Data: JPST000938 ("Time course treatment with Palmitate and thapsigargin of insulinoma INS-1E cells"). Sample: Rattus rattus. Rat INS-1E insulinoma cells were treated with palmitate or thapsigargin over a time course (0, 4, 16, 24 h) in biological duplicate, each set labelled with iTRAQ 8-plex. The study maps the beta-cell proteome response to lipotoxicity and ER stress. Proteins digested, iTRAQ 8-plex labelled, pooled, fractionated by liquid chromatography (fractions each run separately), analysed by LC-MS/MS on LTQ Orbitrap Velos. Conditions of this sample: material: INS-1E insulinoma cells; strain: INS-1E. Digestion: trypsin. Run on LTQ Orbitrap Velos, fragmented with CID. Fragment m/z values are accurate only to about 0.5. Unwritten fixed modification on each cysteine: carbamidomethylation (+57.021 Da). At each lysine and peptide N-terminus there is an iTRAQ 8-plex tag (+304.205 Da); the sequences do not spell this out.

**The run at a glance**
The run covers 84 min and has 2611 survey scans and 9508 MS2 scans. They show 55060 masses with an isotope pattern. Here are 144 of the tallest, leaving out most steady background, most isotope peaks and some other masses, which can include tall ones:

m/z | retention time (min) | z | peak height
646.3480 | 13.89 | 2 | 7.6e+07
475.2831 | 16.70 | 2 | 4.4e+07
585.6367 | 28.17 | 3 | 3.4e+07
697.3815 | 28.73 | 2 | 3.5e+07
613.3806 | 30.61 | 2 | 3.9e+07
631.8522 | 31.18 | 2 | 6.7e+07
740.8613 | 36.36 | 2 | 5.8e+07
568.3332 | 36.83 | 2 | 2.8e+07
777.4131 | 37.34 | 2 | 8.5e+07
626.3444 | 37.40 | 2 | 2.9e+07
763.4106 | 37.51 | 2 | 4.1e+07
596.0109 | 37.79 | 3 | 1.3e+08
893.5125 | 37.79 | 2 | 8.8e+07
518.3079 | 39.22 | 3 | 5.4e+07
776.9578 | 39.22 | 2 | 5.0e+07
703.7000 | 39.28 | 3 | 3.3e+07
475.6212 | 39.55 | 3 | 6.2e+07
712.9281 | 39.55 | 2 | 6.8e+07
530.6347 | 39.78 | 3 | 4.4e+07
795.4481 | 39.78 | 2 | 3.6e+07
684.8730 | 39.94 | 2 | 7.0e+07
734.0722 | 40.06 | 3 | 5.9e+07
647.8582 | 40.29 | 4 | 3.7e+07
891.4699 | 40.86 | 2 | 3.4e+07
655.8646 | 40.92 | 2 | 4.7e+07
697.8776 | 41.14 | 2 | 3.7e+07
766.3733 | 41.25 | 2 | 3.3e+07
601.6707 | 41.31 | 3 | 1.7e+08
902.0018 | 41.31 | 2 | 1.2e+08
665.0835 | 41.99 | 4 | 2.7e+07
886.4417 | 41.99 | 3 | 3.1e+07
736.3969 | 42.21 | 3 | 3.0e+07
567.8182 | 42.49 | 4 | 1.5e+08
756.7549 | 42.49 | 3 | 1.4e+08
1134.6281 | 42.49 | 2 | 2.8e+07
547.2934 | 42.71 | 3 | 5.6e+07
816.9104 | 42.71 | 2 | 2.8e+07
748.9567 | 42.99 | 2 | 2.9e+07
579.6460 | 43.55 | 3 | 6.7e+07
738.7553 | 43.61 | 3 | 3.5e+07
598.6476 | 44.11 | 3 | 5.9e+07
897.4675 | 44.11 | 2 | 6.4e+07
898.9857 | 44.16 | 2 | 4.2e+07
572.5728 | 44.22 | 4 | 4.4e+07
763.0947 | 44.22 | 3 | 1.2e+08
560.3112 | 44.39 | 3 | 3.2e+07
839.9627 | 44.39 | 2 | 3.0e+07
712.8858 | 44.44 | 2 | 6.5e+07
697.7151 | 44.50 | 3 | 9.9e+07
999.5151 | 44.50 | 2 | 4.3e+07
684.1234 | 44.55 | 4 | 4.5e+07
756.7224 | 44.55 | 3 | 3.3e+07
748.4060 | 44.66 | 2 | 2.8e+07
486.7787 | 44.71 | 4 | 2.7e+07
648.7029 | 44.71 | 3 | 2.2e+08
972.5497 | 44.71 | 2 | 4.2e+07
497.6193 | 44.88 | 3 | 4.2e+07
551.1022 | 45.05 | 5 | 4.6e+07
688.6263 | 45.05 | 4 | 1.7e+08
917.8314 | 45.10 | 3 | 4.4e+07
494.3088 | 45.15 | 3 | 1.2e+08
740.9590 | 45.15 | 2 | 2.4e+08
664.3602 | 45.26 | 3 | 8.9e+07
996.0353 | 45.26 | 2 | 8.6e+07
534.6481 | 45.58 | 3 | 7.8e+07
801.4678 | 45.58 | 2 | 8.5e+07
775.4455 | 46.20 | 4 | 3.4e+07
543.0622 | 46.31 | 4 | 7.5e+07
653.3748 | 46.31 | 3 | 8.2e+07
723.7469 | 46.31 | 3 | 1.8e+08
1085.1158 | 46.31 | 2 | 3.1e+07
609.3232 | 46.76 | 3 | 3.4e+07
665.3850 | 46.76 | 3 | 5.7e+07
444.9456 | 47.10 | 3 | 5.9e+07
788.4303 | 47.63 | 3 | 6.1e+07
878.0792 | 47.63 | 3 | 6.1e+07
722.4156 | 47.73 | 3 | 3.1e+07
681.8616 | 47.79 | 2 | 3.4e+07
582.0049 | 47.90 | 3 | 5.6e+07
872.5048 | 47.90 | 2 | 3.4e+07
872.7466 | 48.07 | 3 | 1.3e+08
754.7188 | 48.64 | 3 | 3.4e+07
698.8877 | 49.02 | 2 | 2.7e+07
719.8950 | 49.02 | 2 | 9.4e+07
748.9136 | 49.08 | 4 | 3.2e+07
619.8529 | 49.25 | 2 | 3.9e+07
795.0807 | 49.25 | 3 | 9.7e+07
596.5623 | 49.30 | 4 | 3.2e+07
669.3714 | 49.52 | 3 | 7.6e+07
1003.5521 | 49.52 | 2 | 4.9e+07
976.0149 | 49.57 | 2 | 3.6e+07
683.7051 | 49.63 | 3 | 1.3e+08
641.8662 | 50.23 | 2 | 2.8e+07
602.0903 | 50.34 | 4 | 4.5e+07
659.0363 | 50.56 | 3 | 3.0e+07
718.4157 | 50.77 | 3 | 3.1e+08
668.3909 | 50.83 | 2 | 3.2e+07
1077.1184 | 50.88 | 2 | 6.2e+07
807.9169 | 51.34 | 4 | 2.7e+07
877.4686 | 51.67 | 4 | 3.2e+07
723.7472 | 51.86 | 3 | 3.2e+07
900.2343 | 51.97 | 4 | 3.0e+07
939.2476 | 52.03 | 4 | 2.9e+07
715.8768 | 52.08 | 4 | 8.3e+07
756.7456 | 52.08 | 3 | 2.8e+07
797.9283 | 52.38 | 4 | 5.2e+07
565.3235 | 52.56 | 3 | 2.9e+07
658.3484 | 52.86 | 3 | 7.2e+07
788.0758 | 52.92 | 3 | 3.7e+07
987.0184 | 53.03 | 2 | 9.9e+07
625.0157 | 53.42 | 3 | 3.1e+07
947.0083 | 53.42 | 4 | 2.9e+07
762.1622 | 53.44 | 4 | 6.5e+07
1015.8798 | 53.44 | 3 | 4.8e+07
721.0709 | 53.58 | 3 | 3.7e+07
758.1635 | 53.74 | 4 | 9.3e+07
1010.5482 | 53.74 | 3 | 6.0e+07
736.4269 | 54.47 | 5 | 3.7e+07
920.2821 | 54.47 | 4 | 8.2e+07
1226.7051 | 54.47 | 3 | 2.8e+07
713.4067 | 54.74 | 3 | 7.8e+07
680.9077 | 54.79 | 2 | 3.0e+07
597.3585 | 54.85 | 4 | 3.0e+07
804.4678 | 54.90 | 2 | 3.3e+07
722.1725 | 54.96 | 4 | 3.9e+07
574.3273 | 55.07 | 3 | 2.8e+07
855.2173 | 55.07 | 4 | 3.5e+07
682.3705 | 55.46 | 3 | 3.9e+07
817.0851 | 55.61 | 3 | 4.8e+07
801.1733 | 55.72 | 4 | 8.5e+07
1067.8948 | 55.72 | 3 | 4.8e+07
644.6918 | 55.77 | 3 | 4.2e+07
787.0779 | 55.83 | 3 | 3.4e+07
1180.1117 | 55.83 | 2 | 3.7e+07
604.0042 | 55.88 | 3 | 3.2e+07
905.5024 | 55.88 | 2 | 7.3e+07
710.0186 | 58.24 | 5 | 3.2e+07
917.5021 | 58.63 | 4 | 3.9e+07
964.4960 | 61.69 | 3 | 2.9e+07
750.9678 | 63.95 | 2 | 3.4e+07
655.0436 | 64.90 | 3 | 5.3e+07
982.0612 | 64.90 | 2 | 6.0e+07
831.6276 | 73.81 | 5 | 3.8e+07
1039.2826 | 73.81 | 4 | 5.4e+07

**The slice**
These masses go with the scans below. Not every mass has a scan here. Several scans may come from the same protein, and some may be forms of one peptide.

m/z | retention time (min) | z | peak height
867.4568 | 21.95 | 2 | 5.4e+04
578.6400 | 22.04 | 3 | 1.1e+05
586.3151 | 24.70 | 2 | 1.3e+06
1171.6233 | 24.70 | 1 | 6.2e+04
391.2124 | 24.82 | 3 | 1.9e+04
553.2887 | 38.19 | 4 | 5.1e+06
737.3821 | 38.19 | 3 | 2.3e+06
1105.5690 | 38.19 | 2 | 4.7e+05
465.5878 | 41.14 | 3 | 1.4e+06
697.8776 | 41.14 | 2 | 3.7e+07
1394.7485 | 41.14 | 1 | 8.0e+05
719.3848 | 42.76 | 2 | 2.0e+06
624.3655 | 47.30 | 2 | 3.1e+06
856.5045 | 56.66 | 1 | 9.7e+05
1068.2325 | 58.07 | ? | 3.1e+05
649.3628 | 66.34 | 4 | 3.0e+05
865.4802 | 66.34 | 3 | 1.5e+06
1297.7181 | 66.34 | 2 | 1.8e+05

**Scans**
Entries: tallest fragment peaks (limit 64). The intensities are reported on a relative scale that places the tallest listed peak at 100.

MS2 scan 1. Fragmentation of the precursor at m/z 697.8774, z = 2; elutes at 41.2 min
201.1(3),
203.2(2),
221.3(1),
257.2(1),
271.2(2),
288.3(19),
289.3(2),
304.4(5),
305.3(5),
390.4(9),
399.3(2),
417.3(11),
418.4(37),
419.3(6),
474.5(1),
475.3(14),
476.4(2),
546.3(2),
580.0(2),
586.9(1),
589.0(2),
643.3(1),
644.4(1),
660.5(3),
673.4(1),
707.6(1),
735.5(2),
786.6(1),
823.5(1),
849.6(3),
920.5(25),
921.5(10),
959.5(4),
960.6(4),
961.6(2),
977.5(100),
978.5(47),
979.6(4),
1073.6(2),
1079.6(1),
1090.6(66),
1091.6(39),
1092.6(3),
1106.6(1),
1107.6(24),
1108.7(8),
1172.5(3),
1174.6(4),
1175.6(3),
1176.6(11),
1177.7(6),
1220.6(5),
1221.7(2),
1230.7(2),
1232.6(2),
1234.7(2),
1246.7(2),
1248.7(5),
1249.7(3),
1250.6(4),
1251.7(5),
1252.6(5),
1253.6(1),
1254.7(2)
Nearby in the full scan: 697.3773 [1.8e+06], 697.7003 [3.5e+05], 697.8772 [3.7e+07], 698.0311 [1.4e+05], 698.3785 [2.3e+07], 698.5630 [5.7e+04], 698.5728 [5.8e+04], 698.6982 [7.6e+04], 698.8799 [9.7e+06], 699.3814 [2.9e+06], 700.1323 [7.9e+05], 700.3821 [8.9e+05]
Peptide: LGPYNEELR (confidence 0.99)
Protein: Tubulin-folding cofactor B (Tbcb, Q1RP74, Rattus norvegicus)
Explained peaks:
288.3	y2
390.4	a1
417.3	y3
418.4	b1
419.3	b1 M+1
475.3	b2
476.4	b2 M+1
546.3	y4
660.5	y5
735.5	b4
849.6	b5
920.5	y7
921.5	y7 M+1
959.5	y8-H2O
977.5	y8
1090.6	b7-NH3
1091.6	b7-NH3 M+1
1107.6	b7
1108.7	b7 M+1
1220.6	b8
1221.7	b8 M+1

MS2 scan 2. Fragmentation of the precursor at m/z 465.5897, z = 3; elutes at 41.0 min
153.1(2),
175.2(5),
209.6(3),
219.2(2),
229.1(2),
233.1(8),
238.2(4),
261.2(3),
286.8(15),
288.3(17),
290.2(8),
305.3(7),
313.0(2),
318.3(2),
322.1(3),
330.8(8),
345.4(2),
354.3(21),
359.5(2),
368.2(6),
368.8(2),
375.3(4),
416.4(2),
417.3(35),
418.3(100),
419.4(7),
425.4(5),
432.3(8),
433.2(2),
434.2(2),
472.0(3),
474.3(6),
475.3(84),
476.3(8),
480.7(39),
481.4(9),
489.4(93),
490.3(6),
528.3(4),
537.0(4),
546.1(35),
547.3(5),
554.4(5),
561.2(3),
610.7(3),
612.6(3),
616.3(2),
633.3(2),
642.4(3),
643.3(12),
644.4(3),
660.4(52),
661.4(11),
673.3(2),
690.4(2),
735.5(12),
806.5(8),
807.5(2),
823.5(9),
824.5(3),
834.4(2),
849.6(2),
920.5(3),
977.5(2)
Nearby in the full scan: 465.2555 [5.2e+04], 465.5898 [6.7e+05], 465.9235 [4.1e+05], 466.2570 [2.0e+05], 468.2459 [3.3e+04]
Same neutral mass as scan 1, at another charge and at about the same time. The peaks in common include scan 1's b2, b4, b5, y2, y3, y5, y7 and y8.
Peptide: LGPYNEELR (confidence 0.99)
Protein: Tubulin-folding cofactor B (Tbcb, Q1RP74, Rattus norvegicus)
Explained peaks:
175.2	y1
286.8	b3²⁺
288.3	y2
330.8	y5²⁺
417.3	y3
418.3	b1
419.4	b1 M+1
425.4	b5²⁺
475.3	b2
476.3	b2 M+1
489.4	y8²⁺
528.3	y4-H2O
642.4	y5-H2O
643.3	y5-NH3
644.4	y5-NH3 M+1
660.4	y5
661.4	y5 M+1
735.5	b4
806.5	y6-NH3
807.5	y6-NH3 M+1
823.5	y6
824.5	y6 M+1
849.6	b5
920.5	y7
977.5	y8

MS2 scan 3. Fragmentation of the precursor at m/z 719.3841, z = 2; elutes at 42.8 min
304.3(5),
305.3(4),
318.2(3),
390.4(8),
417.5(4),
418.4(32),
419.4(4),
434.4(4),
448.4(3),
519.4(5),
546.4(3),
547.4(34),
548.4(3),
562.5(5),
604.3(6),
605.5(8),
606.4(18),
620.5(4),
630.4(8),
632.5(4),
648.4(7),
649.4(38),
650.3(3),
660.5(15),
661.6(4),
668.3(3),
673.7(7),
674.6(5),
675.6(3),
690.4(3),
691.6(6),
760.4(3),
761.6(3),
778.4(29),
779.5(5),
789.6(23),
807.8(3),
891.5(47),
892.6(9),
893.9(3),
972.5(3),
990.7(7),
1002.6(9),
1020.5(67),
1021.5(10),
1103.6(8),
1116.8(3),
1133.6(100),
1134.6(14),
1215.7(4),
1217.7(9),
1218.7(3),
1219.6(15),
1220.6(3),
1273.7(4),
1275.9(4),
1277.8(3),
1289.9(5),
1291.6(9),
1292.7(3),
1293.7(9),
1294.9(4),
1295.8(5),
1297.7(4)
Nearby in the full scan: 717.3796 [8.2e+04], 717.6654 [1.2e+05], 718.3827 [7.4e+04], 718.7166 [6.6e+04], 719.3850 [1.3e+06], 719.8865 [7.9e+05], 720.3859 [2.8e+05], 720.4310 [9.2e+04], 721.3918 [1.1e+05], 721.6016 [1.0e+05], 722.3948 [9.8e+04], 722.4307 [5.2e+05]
Peptide: LEIESNICR (confidence 0.99)
Protein: A-kinase anchor protein 10, mitochondrial (Akap10, A0A8I6ABZ8, Rattus norvegicus)
Explained peaks:
318.2	y2-NH3
390.4	a1
418.4	b1
419.4	b1 M+1
448.4	y3
519.4	a2
547.4	b2
548.4	b2 M+1
562.5	y4
632.5	a3
649.4	y5
650.3	y5 M+1
660.5	b3
661.6	b3 M+1
760.4	y6-H2O
778.4	y6
779.5	y6 M+1
789.6	b4
891.5	y7
892.6	y7 M+1
972.5	b6-H2O
990.7	b6
1002.6	y8-H2O
1020.5	y8
1021.5	y8 M+1
1103.6	b7

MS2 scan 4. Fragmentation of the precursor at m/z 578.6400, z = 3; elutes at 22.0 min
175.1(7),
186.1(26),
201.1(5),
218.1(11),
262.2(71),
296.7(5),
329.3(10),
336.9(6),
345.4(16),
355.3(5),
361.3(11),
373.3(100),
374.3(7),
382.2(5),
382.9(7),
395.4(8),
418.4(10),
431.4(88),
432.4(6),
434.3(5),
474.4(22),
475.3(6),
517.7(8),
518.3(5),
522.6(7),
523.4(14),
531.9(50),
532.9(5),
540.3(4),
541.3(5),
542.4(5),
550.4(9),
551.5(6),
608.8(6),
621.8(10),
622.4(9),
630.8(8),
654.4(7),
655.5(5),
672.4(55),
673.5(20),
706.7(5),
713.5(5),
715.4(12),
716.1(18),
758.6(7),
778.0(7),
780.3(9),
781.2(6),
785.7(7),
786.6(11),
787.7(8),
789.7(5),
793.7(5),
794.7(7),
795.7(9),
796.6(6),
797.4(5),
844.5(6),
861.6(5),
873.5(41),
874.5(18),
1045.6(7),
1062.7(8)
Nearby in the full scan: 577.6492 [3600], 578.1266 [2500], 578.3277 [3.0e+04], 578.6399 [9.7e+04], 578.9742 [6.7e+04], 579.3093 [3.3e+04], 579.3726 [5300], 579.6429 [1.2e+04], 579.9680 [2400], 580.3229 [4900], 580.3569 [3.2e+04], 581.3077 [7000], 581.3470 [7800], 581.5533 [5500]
Peptide: LRDGDSNPTLGER (confidence 0.99)
Protein: Huntingtin (Htt, P51111, Rattus norvegicus)
Explained peaks:
336.9	y6²⁺
345.4	b3²⁺
361.3	y3
418.4	b1
431.4	b5²⁺
474.4	y4
475.3	y4 M+1
531.9	b7²⁺
621.8	b9-H2O²⁺
672.4	y6
673.5	y6 M+1
716.1	b11²⁺
780.3	b12²⁺
786.6	y7
861.6	b5
873.5	y8
874.5	y8 M+1
1062.7	b7

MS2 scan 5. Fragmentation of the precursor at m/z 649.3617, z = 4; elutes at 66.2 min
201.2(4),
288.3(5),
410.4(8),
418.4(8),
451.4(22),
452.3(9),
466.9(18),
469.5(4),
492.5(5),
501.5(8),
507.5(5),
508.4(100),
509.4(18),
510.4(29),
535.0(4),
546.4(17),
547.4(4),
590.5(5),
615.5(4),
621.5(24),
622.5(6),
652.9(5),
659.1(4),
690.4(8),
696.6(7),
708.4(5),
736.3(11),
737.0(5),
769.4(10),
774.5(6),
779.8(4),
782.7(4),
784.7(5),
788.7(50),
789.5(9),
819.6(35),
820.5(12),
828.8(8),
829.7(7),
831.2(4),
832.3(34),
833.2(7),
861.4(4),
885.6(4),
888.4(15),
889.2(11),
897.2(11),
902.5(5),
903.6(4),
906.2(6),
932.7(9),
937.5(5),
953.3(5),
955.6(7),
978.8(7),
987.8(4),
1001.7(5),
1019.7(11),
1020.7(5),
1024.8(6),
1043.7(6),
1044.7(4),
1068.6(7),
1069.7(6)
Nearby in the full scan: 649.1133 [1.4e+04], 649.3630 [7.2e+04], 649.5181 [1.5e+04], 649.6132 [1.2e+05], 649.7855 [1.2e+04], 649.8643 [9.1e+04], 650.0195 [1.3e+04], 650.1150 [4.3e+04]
Peptide: LQSGELSPEAVFFTYLGK (confidence 0.99)
Protein: Fatty-acid amide hydrolase 1 (Faah, P97612, Rattus norvegicus)
Explained peaks:
410.4	b5²⁺
418.4	b1
451.4	y1
452.3	y1 M+1
466.9	b6²⁺
508.4	y2
509.4	y2 M+1
510.4	b7²⁺
546.4	b2
547.4	b2 M+1
615.5	b3-H2O
621.5	y3
622.5	y3 M+1
690.4	b4
784.7	y4
788.7	y11²⁺
819.6	b5
820.5	b5 M+1
832.3	y12²⁺
885.6	y5
888.4	y13²⁺
897.2	b14-H2O²⁺
906.2	b14²⁺
932.7	b6
987.8	b15²⁺
1001.7	b7-H2O
1019.7	b7
1020.7	b7 M+1

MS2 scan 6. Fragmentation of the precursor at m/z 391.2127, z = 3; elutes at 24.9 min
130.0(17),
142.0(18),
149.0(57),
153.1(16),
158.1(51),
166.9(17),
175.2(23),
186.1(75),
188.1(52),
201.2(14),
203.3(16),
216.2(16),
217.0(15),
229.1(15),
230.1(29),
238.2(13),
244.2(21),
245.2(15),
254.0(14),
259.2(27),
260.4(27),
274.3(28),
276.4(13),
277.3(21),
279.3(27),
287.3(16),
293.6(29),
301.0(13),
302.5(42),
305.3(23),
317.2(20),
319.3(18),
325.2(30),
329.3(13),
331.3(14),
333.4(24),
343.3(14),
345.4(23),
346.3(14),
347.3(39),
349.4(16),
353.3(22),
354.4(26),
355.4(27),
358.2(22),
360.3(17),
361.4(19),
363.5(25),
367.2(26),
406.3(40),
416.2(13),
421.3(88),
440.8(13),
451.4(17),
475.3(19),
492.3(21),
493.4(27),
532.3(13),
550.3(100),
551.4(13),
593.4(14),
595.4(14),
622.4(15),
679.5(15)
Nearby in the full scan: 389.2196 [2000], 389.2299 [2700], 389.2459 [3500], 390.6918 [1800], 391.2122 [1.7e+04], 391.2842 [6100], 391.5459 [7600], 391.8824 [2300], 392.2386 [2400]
Peptide: TSEEFVR (confidence 0.99)
Protein: Lipopolysaccharide-responsive and beige-like anchor protein (Lrba, A0A0G2JYR4, Rattus norvegicus)
Explained peaks:
158.1	y1-NH3
175.2	y1
274.3	y2
406.3	b1
421.3	y3
493.4	b2
550.3	y4
551.4	y4 M+1
622.4	b3
679.5	y5

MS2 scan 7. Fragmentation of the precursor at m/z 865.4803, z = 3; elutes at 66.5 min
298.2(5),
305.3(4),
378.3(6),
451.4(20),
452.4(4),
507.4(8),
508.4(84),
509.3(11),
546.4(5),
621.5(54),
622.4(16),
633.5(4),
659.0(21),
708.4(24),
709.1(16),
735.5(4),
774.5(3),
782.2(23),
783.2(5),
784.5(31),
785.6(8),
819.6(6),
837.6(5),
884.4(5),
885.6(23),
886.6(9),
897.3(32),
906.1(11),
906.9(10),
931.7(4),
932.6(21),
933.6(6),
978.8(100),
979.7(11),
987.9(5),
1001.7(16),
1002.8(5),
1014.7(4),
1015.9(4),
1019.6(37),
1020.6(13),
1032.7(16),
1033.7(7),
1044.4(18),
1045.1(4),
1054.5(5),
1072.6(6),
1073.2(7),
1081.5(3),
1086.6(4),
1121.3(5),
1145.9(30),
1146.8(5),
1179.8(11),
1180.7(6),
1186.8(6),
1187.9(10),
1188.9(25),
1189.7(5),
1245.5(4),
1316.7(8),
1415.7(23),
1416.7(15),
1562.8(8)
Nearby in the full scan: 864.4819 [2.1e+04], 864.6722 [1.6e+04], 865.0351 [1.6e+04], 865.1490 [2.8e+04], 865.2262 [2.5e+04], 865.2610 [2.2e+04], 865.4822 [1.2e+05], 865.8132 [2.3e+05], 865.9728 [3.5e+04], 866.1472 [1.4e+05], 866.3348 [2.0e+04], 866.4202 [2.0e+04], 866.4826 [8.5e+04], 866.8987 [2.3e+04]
The same neutral mass as scan 5, in a different charge state and at about the same time. The peaks in common include scan 5's b6, b7, b14²⁺, y1, y2, y3, y4 and y5.
Peptide: LQSGELSPEAVFFTYLGK (confidence 0.99)
Protein: Fatty-acid amide hydrolase 1 (Faah, P97612, Rattus norvegicus)
Explained peaks:
451.4	y1
452.4	y1 M+1
508.4	y2
509.3	y2 M+1
546.4	b2
621.5	y3
622.4	y3 M+1
633.5	b3
659.0	b10²⁺
708.4	b11²⁺
782.2	b12²⁺
784.5	y4
785.6	y4 M+1
819.6	b5
885.6	y5
886.6	y5 M+1
897.3	b14-H2O²⁺
906.1	b14²⁺
932.6	b6
933.6	b6 M+1
978.8	b15-H2O²⁺
1001.7	b7-H2O
1002.8	b7-H2O M+1
1014.7	y6-H2O
1019.6	b7
1020.6	b7 M+1
1032.7	y6
1033.7	y6 M+1
1044.4	b16²⁺
1072.6	b17²⁺
1179.8	y7
1180.7	y7 M+1
1316.7	b10
1562.8	b12

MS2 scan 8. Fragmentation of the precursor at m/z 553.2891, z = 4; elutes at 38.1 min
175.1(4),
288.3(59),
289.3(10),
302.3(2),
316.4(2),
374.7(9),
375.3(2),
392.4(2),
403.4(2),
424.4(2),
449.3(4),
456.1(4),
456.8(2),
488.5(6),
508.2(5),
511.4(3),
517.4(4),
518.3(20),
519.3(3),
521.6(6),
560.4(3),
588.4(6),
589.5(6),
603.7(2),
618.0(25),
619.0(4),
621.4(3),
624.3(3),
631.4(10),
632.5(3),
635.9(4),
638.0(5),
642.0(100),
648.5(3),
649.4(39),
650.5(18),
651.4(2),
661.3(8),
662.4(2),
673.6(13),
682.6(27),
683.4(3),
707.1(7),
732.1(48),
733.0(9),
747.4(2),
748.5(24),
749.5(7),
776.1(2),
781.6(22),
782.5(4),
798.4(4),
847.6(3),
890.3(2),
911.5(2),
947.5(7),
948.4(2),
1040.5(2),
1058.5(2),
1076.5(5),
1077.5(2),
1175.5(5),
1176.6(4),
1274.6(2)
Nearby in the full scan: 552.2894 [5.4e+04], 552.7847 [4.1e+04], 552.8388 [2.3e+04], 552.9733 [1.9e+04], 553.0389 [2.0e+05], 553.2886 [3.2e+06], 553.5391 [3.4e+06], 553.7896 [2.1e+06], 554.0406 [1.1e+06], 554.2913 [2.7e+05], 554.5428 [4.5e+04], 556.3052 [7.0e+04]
Peptide: SGSIVVEGHELHEEDIR (confidence 0.99)
Protein: Isoleucine--tRNA ligase, cytoplasmic (Iars1, F1LS86, Rattus norvegicus)
Explained peaks:
175.1	y1
288.3	y2
374.7	b5²⁺
392.4	b1
403.4	y3
449.3	b2
518.3	b3-H2O
519.3	b3-H2O M+1
618.0	y10²⁺
631.4	b4-H2O
632.5	b4-H2O M+1
642.0	b15³⁺
649.4	b4
661.3	y5
662.4	y5 M+1
673.6	y11-H2O²⁺ or b16-H2O³⁺
682.6	y11²⁺
707.1	b11²⁺
732.1	y12²⁺
748.5	b5
749.5	b5 M+1
781.6	y13²⁺
798.4	y6
847.6	b6
911.5	y7
1040.5	y8

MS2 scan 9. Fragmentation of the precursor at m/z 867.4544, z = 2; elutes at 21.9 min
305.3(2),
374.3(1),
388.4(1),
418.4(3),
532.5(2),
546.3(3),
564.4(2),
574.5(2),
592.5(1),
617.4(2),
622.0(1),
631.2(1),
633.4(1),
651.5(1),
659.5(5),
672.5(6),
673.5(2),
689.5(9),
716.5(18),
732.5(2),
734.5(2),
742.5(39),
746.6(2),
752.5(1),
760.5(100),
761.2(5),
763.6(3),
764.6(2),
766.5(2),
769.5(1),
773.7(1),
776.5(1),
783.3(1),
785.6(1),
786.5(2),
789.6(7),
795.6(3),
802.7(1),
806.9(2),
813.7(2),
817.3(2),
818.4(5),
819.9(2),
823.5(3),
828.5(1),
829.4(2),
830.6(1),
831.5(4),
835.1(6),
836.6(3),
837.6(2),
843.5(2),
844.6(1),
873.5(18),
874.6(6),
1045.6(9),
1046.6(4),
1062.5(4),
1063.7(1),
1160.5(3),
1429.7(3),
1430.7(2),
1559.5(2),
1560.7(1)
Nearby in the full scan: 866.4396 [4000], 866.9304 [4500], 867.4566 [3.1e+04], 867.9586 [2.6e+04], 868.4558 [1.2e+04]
The same neutral mass as scan 4, in a different charge state and at about the same time. Recurring here: scan 4's b1, b7 and y8.
Peptide: LRDGDSNPTLGER (confidence 0.99)
Protein: Huntingtin (Htt, P51111, Rattus norvegicus)
Explained peaks:
418.4	b1
546.3	a2
689.5	b3
746.6	b4
843.5	b5-H2O
873.5	y8
874.6	y8 M+1
1045.6	y10
1046.6	y10 M+1
1062.5	b7
1063.7	b7 M+1
1160.5	y11

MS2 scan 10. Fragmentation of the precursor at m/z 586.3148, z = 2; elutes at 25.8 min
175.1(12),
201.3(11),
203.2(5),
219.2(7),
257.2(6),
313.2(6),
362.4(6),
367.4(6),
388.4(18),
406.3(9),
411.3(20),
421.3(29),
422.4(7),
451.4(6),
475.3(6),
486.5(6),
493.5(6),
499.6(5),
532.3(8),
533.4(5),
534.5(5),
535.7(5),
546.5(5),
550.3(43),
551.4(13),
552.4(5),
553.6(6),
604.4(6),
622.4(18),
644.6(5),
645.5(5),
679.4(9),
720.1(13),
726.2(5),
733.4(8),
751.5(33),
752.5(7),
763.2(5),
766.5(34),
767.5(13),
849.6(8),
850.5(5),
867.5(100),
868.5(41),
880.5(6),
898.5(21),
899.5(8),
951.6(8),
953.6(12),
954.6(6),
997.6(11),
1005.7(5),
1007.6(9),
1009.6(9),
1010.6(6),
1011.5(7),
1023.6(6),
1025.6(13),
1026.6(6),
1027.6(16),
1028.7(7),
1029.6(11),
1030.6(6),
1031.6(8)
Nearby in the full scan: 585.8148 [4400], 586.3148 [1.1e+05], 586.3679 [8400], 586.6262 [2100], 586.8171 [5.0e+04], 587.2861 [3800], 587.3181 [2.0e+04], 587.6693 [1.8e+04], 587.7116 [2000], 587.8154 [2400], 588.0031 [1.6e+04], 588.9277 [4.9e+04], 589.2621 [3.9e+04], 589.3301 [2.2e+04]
The same neutral mass as scan 6, in a different charge state. Shared peaks include scan 6's b1, b3, y1, y3, y4 and y5.
Peptide: TSEEFVR (confidence 0.99)
Protein: Lipopolysaccharide-responsive and beige-like anchor protein (Lrba, A0A0G2JYR4, Rattus norvegicus)
Explained peaks:
175.1	y1
257.2	y2-NH3
406.3	b1
421.3	y3
422.4	y3 M+1
475.3	b2-H2O
532.3	y4-H2O
550.3	y4
551.4	y4 M+1
604.4	b3-H2O
622.4	b3
679.4	y5
733.4	b4-H2O
751.5	b4
752.5	b4 M+1
766.5	y6
767.5	y6 M+1
880.5	b5-H2O
898.5	b5
899.5	b5 M+1
997.6	b6

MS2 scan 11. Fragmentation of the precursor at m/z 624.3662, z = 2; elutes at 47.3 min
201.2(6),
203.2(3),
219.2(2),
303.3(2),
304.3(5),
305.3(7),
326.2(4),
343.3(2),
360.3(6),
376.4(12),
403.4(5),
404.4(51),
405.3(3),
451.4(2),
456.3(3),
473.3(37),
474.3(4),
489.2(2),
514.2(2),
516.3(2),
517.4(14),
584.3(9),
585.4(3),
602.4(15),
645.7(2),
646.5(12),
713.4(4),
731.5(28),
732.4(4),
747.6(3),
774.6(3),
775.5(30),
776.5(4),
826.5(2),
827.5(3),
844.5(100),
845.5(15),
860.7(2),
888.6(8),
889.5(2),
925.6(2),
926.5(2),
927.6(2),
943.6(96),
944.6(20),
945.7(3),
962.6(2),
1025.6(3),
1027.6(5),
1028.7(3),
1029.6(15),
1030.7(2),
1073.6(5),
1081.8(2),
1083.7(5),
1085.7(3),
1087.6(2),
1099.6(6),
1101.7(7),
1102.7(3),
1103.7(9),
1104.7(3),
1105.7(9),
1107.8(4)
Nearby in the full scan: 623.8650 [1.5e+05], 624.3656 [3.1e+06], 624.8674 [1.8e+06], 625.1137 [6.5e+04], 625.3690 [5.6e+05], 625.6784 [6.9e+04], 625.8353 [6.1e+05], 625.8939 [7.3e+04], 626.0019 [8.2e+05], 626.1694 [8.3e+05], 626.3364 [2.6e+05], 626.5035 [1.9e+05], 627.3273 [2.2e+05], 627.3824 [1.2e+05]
Peptide: VLEELGQR (confidence 0.99)
Protein: Heat shock protein 105 kDa (Hsph1, Q66HA8, Rattus norvegicus)
Explained peaks:
303.3	y2
360.3	y3
376.4	a1
404.4	b1
405.3	b1 M+1
456.3	y4-NH3
473.3	y4
474.3	y4 M+1
517.4	b2
584.3	y5-H2O
602.4	y5
646.5	b3
713.4	y6-H2O
731.5	y6
732.4	y6 M+1
747.6	a4
775.5	b4
776.5	b4 M+1
826.5	y7-H2O
827.5	y7-NH3
844.5	y7
845.5	y7 M+1
888.6	b5
889.5	b5 M+1
927.6	b6-H2O
945.7	b6
1073.6	b7

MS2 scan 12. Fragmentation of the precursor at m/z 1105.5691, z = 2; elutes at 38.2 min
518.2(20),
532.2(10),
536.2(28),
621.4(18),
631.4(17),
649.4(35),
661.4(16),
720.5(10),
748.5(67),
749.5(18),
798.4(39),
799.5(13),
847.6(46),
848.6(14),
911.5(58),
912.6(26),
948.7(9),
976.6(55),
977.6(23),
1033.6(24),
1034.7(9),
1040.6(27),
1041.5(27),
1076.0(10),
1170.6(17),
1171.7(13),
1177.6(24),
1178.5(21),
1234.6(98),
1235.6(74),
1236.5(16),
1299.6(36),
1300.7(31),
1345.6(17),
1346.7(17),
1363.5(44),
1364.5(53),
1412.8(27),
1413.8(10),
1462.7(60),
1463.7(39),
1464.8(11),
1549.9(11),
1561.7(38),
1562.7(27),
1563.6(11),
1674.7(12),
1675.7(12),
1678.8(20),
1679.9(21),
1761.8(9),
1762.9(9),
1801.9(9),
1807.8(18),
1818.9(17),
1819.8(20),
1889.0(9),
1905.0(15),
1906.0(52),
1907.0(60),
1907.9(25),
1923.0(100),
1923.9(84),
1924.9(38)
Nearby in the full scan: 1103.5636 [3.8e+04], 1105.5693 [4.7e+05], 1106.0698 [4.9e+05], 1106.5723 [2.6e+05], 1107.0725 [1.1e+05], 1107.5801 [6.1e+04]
Same neutral mass as scan 8, in a different charge state and at about the same time. Shared peaks include that scan's b4, b5, b6, y5, y6, y7 and y8.
Peptide: SGSIVVEGHELHEEDIR (confidence 0.99)
Protein: Isoleucine--tRNA ligase, cytoplasmic (Iars1, F1LS86, Rattus norvegicus)
Explained peaks:
518.2	b3-H2O
532.2	y4
536.2	b3
621.4	a4
631.4	b4-H2O
649.4	b4
661.4	y5
720.5	a5
748.5	b5
749.5	b5 M+1
798.4	y6
799.5	y6 M+1
847.6	b6
848.6	b6 M+1
911.5	y7
912.6	y7 M+1
948.7	a7
976.6	b7
977.6	b7 M+1
1033.6	b8
1034.7	b8 M+1
1040.6	y8
1170.6	b9
1171.7	b9 M+1
1177.6	y9
1178.5	y9 M+1
1234.6	y10
1235.6	y10 M+1
1299.6	b10
1300.7	b10 M+1
1345.6	y11-H2O
1346.7	y11-NH3
1363.5	y11
1412.8	b11
1413.8	b11 M+1
1462.7	y12
1463.7	y12 M+1
1549.9	b12
1561.7	y13
1562.7	y13 M+1
1674.7	y14
1675.7	y14 M+1
1678.8	b13
1679.9	b13 M+1
1761.8	y15
1762.9	y15 M+1
1801.9	y16-NH3
1807.8	b14
1818.9	y16
1819.8	y16 M+1
1905.0	b15-H2O
1923.0	b15
1923.9	b15 M+1

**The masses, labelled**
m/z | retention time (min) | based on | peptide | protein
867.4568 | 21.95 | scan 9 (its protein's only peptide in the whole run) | LRDGDSNPTLGER | Htt (rests on one peptide)
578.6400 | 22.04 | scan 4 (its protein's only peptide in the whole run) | LRDGDSNPTLGER | Htt (rests on one peptide)
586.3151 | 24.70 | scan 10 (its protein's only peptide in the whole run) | TSEEFVR | Lrba (rests on one peptide)
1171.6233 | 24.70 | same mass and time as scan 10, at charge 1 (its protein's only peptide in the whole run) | TSEEFVR | Lrba (rests on one peptide)
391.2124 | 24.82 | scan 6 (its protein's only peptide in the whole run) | TSEEFVR | Lrba (rests on one peptide)
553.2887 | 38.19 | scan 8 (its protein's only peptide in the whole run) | SGSIVVEGHELHEEDIR | Iars1 (rests on one peptide)
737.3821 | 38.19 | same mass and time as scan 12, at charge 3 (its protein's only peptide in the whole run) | SGSIVVEGHELHEEDIR | Iars1 (rests on one peptide)
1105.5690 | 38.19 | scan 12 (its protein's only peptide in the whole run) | SGSIVVEGHELHEEDIR | Iars1 (rests on one peptide)
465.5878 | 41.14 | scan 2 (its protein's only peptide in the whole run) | LGPYNEELR | Tbcb (rests on one peptide)
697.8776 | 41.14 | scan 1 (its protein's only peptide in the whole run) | LGPYNEELR | Tbcb (rests on one peptide)
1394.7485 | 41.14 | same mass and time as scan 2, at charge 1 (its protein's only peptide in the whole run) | LGPYNEELR | Tbcb (rests on one peptide)
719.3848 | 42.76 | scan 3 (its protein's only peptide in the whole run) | LEIESNICR | Akap10 (rests on one peptide)
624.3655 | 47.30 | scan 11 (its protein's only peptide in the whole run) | VLEELGQR | Hsph1 (rests on one peptide)
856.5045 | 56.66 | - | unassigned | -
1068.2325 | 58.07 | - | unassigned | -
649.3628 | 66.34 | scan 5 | LQSGELSPEAVFFTYLGK | Faah
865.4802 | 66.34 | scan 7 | LQSGELSPEAVFFTYLGK | Faah
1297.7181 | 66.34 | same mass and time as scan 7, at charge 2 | LQSGELSPEAVFFTYLGK | Faah